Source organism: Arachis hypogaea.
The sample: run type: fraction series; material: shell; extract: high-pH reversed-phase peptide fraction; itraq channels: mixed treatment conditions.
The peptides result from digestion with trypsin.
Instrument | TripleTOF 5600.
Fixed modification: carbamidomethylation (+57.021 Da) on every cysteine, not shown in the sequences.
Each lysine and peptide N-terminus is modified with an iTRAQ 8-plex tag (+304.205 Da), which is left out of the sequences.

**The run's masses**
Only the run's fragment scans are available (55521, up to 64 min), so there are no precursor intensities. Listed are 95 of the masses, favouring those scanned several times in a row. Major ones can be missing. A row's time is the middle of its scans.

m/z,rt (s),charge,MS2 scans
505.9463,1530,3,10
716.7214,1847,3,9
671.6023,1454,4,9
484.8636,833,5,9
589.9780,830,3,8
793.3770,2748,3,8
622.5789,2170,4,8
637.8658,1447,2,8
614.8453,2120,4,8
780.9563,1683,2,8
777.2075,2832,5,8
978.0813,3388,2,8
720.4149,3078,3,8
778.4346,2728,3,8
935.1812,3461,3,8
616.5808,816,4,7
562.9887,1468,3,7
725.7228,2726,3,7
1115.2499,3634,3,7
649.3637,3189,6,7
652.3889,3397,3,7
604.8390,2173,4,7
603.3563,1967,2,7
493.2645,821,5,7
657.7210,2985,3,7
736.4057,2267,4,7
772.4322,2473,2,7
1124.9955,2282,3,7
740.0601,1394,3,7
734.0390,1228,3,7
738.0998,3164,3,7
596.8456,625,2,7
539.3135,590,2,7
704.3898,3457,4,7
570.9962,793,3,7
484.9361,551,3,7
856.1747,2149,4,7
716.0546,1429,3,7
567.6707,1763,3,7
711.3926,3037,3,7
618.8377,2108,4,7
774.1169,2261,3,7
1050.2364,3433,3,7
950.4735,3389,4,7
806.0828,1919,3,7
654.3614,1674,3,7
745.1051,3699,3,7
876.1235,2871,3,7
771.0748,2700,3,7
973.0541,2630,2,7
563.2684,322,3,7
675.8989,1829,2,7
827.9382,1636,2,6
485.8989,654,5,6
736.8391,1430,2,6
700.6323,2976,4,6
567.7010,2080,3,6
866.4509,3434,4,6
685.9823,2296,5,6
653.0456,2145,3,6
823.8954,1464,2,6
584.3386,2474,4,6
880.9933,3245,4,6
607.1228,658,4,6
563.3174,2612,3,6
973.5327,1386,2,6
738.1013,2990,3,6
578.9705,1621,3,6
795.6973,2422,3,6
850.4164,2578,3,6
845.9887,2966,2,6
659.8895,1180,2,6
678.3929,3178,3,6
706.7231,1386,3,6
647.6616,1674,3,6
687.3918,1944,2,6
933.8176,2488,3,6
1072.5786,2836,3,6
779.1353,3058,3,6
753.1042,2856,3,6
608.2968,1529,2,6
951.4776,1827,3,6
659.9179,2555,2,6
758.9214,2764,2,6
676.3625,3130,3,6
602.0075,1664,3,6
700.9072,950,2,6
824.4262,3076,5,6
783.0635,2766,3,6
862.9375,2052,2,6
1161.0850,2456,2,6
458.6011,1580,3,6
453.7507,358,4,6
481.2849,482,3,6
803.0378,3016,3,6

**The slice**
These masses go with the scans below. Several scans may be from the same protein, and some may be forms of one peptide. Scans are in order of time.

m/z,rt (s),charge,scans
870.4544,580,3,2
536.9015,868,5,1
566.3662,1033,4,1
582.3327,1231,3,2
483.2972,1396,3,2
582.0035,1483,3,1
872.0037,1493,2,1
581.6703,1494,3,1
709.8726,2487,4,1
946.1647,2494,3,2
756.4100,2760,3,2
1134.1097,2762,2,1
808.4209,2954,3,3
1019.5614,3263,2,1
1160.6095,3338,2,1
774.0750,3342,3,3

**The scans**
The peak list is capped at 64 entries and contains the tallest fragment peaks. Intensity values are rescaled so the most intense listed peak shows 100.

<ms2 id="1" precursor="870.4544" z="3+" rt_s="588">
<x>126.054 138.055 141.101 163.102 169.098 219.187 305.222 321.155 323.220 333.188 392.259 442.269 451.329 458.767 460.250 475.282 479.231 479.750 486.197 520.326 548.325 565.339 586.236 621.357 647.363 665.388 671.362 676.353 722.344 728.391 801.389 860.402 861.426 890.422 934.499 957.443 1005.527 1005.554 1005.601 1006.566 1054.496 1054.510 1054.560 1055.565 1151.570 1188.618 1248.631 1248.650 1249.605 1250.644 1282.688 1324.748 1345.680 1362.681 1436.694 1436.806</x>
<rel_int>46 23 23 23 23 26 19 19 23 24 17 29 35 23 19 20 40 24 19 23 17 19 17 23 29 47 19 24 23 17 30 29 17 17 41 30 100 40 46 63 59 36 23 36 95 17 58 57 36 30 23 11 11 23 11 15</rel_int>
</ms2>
Matched peaks:
ion	m/z
y3	333.188
y9++	479.231
b4-H2O	647.363
b4	665.388
y8	860.402
b7	934.499
b8	1005.554
y10	1054.510
y11	1151.570
y12	1248.631
y14	1436.694
Ranked matches:
  SATTPTAAPATSPPPPPSEVDASR 90%
From: Ferredoxin--nitrite reductase, chloroplastic (Ahy_B10g103087, A0A444X377)

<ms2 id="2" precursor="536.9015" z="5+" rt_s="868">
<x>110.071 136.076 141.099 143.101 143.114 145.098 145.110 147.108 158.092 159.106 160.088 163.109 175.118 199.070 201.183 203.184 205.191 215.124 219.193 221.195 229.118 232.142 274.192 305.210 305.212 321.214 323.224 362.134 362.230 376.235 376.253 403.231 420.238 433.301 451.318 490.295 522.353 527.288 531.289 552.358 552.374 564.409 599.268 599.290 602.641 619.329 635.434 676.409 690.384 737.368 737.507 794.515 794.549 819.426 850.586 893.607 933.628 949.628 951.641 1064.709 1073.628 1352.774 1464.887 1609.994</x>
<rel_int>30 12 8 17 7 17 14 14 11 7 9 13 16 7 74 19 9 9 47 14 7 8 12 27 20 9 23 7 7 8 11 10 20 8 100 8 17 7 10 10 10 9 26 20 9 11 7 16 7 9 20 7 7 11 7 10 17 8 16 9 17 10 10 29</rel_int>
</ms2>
Matched peaks:
ion	m/z
y1-NH3	158.092
y1	175.118
y2	274.192
whole tag	305.212
y3	403.231
y4	531.289
b7++	676.409
b1	737.507
b2	794.549
b3	893.607
Ranked matches:
  KGVTLEDPRTEDLSQEVR 90%
From: UDP-glucose:glycoprotein glucosyltransferase (Ahy_A10g050686, A0A445BA60)

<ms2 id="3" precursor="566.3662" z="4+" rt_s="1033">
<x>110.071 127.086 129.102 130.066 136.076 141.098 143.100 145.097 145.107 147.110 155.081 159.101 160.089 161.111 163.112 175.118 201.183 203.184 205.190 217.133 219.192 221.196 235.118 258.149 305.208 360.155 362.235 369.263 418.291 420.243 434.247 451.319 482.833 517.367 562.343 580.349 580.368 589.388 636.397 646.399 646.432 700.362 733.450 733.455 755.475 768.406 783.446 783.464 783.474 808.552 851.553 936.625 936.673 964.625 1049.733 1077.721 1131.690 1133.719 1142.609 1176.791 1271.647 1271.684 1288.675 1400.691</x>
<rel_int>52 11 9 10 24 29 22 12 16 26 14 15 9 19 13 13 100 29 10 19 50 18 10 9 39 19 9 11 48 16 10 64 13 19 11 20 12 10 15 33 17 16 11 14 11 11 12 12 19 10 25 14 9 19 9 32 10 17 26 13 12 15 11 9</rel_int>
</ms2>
Matched peaks:
ion	m/z
b1++	369.263
y1	451.319
y2-NH3	562.343
y3	636.397
y4	733.450
b2	851.553
b3	964.625
a4	1049.733
b4	1077.721
b5	1176.791
Ranked matches:
  KNILVVGPVPGQK selected as M+1 85%

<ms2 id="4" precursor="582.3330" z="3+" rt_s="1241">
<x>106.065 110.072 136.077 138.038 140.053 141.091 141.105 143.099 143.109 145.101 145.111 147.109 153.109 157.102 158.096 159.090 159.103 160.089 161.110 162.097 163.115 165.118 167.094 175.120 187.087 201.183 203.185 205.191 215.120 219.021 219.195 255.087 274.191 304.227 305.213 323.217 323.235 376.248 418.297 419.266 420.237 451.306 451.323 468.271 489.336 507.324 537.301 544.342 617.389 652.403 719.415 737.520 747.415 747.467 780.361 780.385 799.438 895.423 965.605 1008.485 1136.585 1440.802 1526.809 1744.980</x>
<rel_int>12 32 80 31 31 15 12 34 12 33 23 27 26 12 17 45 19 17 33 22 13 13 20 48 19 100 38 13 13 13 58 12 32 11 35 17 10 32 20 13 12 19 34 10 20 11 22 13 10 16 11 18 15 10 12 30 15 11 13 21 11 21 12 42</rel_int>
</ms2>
Matched peaks:
ion	m/z
y1-NH3	158.096
imm. W	159.090
y1	175.120
whole tag	305.213
b1	737.520
y6	780.385
y7	895.423
b3	965.605
y8	1008.485
Ranked matches:
  KLDSFWQGR 30%
From: C2H2-type domain-containing protein (Ahy_B08g090203, A0A444XZR6), if the peptide is right

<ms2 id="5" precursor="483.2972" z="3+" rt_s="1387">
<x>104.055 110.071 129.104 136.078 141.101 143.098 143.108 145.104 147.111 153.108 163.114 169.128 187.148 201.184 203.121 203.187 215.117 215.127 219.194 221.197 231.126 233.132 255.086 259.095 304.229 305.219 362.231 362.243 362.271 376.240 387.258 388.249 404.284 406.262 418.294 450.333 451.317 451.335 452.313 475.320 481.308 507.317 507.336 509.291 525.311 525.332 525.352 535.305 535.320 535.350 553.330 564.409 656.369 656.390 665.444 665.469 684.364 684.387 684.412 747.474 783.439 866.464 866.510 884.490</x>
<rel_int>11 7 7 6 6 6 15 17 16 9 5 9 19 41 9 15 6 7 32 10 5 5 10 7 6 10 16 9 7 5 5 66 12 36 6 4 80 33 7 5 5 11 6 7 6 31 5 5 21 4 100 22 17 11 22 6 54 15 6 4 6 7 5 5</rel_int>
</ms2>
Matched peaks:
ion	m/z
imm. M	104.055
b1	406.262
y1	451.317
a2	525.332
b2-H2O	535.320
b2	553.330
y2	564.409
a3	656.369
y3	665.444
b3	684.364
b4	783.439
b5-H2O	866.464
b5	884.490
Ranked matches:
  TFMVTLK 99%
From: Protein transport protein Sec24-like (Ahy_B09g099750, A0A444XVN1)

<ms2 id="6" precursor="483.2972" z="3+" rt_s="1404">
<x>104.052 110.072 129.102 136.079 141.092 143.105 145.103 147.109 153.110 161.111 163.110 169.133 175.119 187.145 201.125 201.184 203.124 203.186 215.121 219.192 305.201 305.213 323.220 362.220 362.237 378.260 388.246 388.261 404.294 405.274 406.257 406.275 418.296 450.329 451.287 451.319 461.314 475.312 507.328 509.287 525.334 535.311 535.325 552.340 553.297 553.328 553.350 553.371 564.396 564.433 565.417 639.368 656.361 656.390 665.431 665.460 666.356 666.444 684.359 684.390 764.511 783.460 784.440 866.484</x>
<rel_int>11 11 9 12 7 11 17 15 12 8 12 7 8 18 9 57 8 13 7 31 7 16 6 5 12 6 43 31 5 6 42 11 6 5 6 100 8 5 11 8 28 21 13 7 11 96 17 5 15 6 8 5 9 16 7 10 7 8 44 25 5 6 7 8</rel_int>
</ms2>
Same precursor as scan 5 and at about the same time. Recurring here: scan 5's b1, b2, b3, y1, y2 and y3.
Matched peaks:
ion	m/z
imm. M	104.052
whole tag	305.213
a1	378.260
b1	406.257
y1	451.319
a2	525.334
b2-H2O	535.311
b2	553.328
y2	564.396
a3	656.361
y3	665.460
b3-H2O	666.356
b3	684.359
y4	764.511
b5-H2O	866.484
Ranked matches:
  TFMVTLK 99%
From: Protein transport protein Sec24-like (Ahy_B09g099750, A0A444XVN1)

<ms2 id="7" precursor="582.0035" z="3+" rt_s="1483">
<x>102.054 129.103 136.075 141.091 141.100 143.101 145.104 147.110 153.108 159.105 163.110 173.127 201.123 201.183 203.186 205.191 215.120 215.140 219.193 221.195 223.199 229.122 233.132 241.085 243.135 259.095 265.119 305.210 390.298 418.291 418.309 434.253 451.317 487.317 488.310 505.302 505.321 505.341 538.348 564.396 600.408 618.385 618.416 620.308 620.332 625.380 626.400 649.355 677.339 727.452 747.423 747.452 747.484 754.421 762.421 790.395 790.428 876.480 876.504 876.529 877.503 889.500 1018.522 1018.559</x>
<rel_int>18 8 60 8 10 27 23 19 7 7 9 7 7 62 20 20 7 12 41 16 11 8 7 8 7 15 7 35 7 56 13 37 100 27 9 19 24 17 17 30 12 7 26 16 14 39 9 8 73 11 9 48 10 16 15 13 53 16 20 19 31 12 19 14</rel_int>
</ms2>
Matched peaks:
ion	m/z
imm. E	102.054
whole tag	305.210
a1	390.298
b1	418.291
y5++	434.253
y1	451.317
b2-H2O	487.317
b2	505.321
y2	538.348
b3-H2O	600.408
b3	618.416
y3	625.380
b4	747.452
y4	754.421
b5	876.504
b5 M+1	877.503
Ranked matches:
  ISLEEIESSK selected as M+1 99%
From: Ferredoxin--nitrite reductase, chloroplastic (Ahy_B10g103087, A0A444X377)

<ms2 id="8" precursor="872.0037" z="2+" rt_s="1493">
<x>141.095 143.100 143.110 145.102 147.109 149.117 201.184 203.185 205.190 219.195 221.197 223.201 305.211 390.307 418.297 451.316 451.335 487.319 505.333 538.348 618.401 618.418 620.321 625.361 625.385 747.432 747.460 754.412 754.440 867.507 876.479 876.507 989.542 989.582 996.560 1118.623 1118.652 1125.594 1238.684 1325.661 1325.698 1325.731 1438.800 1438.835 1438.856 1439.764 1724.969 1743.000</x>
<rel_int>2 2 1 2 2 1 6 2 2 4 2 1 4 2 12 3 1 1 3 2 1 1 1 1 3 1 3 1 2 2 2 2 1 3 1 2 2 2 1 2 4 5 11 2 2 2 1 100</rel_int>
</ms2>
Matched peaks:
ion	m/z
whole tag	305.211
a1	390.307
b1	418.297
y1	451.316
b2-H2O	487.319
b2	505.333
y2	538.348
b3	618.418
y3	625.385
b4	747.460
y4	754.412
y5	867.507
b5	876.507
b6	989.582
y6	996.560
b7	1118.623
y7	1125.594
y8	1238.684
y9	1325.698
p	1743.000
Ranked matches:
  ISLEEIESSK 99%
From: Ferredoxin--nitrite reductase, chloroplastic (Ahy_B10g103087, A0A444X377)

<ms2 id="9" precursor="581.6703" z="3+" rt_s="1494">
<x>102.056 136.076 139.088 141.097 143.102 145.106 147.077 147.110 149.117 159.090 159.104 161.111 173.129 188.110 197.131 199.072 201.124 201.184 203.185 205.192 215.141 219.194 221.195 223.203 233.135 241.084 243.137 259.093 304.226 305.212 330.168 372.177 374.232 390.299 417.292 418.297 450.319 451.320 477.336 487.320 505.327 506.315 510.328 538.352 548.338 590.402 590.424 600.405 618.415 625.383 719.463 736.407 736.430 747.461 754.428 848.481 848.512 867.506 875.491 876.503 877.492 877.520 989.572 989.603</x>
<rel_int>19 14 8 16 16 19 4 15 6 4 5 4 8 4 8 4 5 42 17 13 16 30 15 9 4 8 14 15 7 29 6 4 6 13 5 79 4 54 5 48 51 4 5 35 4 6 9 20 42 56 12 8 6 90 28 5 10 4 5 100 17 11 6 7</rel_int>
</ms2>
The same neutral mass as scan 8, at another charge and at about the same time. The peaks in common include scan 8's b4, b5, b6, y1, y2, y3, y4 and y5.
Matched peaks:
ion	m/z
imm. E	102.056
int(SL-CO)	173.129
int(SL)	201.124
int(LE-CO)	215.141
int(EE-H2O)	241.084
int(LE)	243.137
int(EE)	259.093
whole tag	305.212
int(SLE)	330.168
int(LEE)	372.177
a1	390.299
b1	418.297
y1	451.320
a2	477.336
b2-H2O	487.320
b2	505.327
y2	538.352
a3	590.424
b3-H2O	600.405
b3	618.415
y3	625.383
a4	719.463
y4-H2O	736.407
b4	747.461
y4	754.428
y5	867.506
b5	876.503
b6	989.572
Ranked matches:
  ISLEEIESSK 99%
From: Ferredoxin--nitrite reductase, chloroplastic (Ahy_B10g103087, A0A444X377)

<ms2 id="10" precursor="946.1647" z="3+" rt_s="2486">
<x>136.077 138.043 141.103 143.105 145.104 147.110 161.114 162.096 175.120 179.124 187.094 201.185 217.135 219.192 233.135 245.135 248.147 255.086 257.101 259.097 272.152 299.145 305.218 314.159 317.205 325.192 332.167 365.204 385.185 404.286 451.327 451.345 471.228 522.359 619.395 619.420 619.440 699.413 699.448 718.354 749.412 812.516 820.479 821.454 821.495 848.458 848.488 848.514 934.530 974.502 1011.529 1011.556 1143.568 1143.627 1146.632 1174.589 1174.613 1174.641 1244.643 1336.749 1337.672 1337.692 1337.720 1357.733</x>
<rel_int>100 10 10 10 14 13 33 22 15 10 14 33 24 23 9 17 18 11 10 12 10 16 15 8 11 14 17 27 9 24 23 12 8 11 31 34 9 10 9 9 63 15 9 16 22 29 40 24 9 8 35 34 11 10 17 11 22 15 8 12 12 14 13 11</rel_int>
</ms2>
Matched peaks:
ion	m/z
imm. Y	136.077
y1	451.327
y2	522.359
y3	619.420
b5	749.412
b6	848.488
b7	1011.556
b8	1174.613
y10	1336.749
b9	1337.672
Ranked matches:
  TTGGQVYYYYPFSALSDPAK 90%
From: Protein transport protein Sec24-like (Ahy_B09g099750, A0A444XVN1)

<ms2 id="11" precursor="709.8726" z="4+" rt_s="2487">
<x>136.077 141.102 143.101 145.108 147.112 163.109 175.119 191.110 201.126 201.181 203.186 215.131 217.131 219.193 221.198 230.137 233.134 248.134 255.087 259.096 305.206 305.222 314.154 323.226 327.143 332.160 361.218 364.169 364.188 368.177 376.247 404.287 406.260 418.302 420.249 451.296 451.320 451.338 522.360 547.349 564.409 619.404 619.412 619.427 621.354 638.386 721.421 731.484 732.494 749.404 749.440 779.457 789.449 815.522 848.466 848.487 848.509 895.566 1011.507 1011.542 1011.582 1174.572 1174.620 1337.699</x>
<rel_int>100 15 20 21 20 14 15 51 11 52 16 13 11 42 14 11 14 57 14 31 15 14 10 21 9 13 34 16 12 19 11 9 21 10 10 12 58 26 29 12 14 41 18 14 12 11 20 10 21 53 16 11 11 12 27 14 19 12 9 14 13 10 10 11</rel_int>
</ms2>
The same neutral mass as scan 10, at another charge and at about the same time. Shared peaks include scan 10's b5, b6, b7, b8, y1, y2 and y3.
Matched peaks:
ion	m/z
imm. Y	136.077
int(PFS)	332.160
b1	406.260
y1	451.320
y2	522.360
y3	619.412
b4	621.354
a5	721.421
b5	749.404
b6	848.487
b7	1011.542
b8	1174.620
Ranked matches:
  TTGGQVYYYYPFSALSDPAK 90%
From: Protein transport protein Sec24-like (Ahy_B09g099750, A0A444XVN1)

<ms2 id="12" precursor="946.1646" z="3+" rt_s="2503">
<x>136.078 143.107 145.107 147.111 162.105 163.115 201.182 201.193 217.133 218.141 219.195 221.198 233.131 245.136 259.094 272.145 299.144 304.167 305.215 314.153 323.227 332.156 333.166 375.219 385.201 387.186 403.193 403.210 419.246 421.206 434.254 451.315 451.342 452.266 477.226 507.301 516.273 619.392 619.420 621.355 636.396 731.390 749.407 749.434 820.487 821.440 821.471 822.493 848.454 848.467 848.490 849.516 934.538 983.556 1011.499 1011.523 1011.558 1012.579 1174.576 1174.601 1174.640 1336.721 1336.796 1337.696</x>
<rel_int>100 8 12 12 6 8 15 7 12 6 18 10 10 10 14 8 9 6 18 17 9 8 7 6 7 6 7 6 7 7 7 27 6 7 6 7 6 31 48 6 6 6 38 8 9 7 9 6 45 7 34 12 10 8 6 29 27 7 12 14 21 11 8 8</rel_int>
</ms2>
The same precursor as scan 10 and at about the same time. The peaks in common include that scan's b5, b7, b8, y1, y3 and y10.
Matched peaks:
ion	m/z
imm. Y	136.078
int(ALSD)	387.186
y1	451.315
b2	507.301
y3	619.420
b4	621.355
b5-H2O	731.390
b5	749.407
y5	821.471
b6	848.467
y6	934.538
b7	1011.558
b8	1174.601
y10	1336.721
Ranked matches:
  TTGGQVYYYYPFSALSDPAK 99%
From: Protein transport protein Sec24-like (Ahy_B09g099750, A0A444XVN1)

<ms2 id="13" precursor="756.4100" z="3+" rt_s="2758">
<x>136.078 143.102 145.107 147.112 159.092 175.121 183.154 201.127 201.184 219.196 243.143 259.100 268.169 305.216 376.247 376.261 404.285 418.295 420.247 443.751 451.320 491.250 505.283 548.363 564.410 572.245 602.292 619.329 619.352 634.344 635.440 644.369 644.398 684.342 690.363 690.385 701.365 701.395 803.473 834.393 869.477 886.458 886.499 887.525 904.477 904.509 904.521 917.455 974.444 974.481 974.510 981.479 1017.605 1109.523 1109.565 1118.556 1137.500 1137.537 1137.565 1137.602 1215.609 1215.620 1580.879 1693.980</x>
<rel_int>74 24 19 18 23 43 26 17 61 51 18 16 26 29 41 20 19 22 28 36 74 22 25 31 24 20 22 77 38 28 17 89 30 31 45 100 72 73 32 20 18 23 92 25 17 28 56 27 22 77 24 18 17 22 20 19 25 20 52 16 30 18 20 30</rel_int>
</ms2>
Matched peaks:
ion	m/z
imm. Y	136.078
y1	175.121
b1	376.247
b2	505.283
b3	619.329
y6-NH3	684.342
b4	690.363
y6	701.365
b6-H2O	886.499
b6	904.509
y8	917.455
y9	974.481
b7	1017.605
y10	1137.537
Ranked matches:
  AENALTLLYGSEPIGMQR 99%
From: Clustered mitochondria protein homolog (Ahy_A08g040321, A0A445BZL8)
Likely also present: DGTVELLRPPPTIIPPFDDPTTGLR (4+, m/z 756.17): y6 644.369, y10 1118.556, y11 1215.609, b13 1693.980

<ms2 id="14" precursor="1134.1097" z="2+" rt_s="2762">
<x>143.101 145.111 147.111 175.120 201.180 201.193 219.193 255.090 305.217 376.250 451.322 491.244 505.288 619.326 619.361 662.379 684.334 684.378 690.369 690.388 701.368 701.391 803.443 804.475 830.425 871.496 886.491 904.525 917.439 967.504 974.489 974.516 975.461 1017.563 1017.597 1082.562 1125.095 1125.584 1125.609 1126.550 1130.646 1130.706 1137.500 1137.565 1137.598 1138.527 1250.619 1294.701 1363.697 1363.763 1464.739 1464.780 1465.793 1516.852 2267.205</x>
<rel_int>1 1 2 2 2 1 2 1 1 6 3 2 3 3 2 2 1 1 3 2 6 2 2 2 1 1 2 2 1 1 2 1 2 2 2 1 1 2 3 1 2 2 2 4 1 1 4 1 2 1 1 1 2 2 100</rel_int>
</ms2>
The same neutral mass as scan 13, in a different charge state and at about the same time. Shared peaks include scan 13's b2, b3, b4, b7, y1, y6, y8 and y9.
Matched peaks:
ion	m/z
y1	175.120
b1	376.250
y4	491.244
b2	505.288
b3	619.326
a4	662.379
b4	690.369
y6	701.368
b5	803.443
y7	830.425
b6-H2O	886.491
y8	917.439
y9	974.489
b7	1017.597
p-H2O++	1125.095
p-NH3++	1125.584
y11	1250.619
y12	1363.697
y13	1464.739
Ranked matches:
  AENALTLLYGSEPIGMQR 99%
From: Clustered mitochondria protein homolog (Ahy_A08g040321, A0A445BZL8)

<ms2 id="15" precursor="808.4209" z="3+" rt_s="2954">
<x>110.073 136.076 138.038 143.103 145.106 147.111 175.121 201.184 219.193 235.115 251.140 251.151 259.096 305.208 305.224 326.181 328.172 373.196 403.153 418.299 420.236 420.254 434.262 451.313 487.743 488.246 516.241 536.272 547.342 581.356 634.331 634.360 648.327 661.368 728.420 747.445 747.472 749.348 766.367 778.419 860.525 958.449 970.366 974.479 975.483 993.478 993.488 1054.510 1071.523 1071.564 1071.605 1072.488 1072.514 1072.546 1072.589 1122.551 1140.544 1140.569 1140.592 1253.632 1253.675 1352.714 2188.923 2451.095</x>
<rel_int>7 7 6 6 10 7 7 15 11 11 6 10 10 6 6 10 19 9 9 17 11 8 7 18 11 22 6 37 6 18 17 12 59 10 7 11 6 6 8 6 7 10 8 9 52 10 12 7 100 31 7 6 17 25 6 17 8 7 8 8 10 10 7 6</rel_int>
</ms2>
Matched peaks: no ion series assigned
Ranked matches: unidentified

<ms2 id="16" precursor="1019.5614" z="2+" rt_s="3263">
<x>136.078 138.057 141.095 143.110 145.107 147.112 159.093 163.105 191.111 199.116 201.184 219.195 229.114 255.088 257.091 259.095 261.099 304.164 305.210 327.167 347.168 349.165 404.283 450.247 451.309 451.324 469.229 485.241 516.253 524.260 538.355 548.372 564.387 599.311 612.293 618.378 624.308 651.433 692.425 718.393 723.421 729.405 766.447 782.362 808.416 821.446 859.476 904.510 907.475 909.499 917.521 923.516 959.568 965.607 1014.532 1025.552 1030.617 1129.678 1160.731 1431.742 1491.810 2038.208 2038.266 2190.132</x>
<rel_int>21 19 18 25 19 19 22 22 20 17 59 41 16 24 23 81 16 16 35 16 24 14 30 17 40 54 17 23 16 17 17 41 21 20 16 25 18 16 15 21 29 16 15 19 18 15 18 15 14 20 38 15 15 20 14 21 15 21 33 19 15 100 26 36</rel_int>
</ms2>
Matched peaks: no ion series assigned
Ranked matches: no confident match

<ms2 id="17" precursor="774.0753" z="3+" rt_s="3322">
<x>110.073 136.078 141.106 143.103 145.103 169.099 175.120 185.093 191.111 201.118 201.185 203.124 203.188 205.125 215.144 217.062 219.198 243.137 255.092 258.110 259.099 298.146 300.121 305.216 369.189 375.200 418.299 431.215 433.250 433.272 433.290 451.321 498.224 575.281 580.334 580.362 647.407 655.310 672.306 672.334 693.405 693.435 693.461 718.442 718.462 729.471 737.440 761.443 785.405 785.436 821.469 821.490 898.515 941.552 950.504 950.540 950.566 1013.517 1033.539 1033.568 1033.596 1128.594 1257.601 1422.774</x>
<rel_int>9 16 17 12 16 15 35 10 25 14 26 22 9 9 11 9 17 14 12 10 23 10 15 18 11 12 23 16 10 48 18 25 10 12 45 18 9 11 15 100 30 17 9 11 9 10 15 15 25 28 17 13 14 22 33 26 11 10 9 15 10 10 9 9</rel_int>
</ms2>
Matched peaks:
ion	m/z
y1	175.120
whole tag	305.216
y3	375.200
b1	433.272
int(PAEAE)	498.224
y5	575.281
b2	580.334
y6-NH3	655.310
y6	672.334
b3	693.435
y7	785.405
b4	821.490
y8	898.515
b5	950.540
y9	1013.517
y11	1257.601
Ranked matches:
  QFIQELEDDILPAEAER 99%
From: C2H2-type domain-containing protein (Ahy_B08g090203, A0A444XZR6)

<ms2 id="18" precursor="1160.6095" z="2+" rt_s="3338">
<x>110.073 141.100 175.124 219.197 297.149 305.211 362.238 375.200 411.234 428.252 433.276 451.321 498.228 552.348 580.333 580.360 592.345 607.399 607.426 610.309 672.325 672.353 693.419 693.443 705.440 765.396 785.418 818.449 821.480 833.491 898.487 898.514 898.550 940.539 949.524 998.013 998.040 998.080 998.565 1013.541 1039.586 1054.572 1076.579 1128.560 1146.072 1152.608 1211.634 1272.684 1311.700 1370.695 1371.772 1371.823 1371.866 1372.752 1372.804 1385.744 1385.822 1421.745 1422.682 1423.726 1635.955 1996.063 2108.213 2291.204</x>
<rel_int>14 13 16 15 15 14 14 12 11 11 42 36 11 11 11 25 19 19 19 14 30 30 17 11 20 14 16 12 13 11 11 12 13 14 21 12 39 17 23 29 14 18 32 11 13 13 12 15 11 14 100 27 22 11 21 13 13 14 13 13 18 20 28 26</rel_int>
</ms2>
Same neutral mass as scan 17, at another charge and at about the same time. The peaks in common include that scan's b1, b2, b3, b4, y3, y6 and y7.
Matched peaks:
ion	m/z
whole tag	305.211
y3	375.200
b1	433.276
a2	552.348
b2	580.333
y6	672.325
b3	693.419
y7	785.418
b4	821.480
y8	898.487
y9	1013.541
y10	1128.560
y12	1370.695
b9	1422.682
Ranked matches:
  QFIQELEDDILPAEAER 99%
From: C2H2-type domain-containing protein (Ahy_B08g090203, A0A444XZR6)

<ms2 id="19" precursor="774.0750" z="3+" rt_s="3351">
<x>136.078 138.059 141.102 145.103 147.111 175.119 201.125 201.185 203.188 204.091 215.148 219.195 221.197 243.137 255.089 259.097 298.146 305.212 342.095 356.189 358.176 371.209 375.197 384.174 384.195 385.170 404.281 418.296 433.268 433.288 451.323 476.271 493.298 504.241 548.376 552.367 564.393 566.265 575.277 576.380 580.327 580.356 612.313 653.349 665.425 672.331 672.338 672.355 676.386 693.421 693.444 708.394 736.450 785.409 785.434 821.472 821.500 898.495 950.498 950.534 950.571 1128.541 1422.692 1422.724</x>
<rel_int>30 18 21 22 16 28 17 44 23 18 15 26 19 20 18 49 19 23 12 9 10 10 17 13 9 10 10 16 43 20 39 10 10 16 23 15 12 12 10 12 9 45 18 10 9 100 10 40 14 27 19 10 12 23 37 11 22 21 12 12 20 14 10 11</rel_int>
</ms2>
The same precursor as scan 17 and at about the same time. Shared peaks include that scan's b4, b5, y1, y3, y5, y6, y7 and y8.
Matched peaks:
ion	m/z
y1	175.119
whole tag	305.212
y3-NH3	358.176
y3	375.197
b1	433.268
y4	504.241
y5	575.277
a3	665.425
y6	672.331
b3-NH3	676.386
b3	693.421
y7	785.409
b4	821.472
y8	898.495
b5	950.534
y10	1128.541
b9	1422.692
Ranked matches:
  QFIQELEDDILPAEAER 99%
From: C2H2-type domain-containing protein (Ahy_B08g090203, A0A444XZR6)

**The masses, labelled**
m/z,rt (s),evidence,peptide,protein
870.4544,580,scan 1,SATTPTAAPATSPPPPPSEVDASR,"Ferredoxin--nitrite reductase, chloroplastic (A0A444X377)"
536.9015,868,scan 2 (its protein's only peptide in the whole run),KGVTLEDPRTEDLSQEVR,UDP-glucose:glycoprotein glucosyltransferase (A0A445BA60) (rests on one peptide)
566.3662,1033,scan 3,KNILVVGPVPGQK selected as M+1,-
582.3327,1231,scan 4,KLDSFWQGR (only a guess),"C2H2-type domain-containing protein (A0A444XZR6), if the peptide is right"
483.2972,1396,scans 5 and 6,TFMVTLK,Protein transport protein Sec24-like (A0A444XVN1)
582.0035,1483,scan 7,ISLEEIESSK selected as M+1,"Ferredoxin--nitrite reductase, chloroplastic (A0A444X377)"
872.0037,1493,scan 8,ISLEEIESSK,"Ferredoxin--nitrite reductase, chloroplastic (A0A444X377)"
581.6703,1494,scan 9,ISLEEIESSK,"Ferredoxin--nitrite reductase, chloroplastic (A0A444X377)"
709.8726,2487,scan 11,TTGGQVYYYYPFSALSDPAK,Protein transport protein Sec24-like (A0A444XVN1)
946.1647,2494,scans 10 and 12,TTGGQVYYYYPFSALSDPAK,Protein transport protein Sec24-like (A0A444XVN1)
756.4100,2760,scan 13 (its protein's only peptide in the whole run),AENALTLLYGSEPIGMQR,Clustered mitochondria protein homolog (A0A445BZL8) (rests on one peptide)
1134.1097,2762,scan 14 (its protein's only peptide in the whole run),AENALTLLYGSEPIGMQR,Clustered mitochondria protein homolog (A0A445BZL8) (rests on one peptide)
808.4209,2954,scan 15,unknown,-
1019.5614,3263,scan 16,unknown,-
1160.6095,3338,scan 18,QFIQELEDDILPAEAER,C2H2-type domain-containing protein (A0A444XZR6)
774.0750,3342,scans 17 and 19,QFIQELEDDILPAEAER,C2H2-type domain-containing protein (A0A444XZR6)

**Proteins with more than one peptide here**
- Scans 1, 7, 8 and 9: 2 peptides of Ferredoxin--nitrite reductase, chloroplastic (Ahy_B10g103087, A0A444X377). These scans cover residues 30-53 and 102-111 of its 594 residues.
- Scans 5, 6, 10, 11 and 12: 2 peptides of Protein transport protein Sec24-like (Ahy_B09g099750, A0A444XVN1). These scans cover residues 734-753 and 807-813 of its 1109 residues.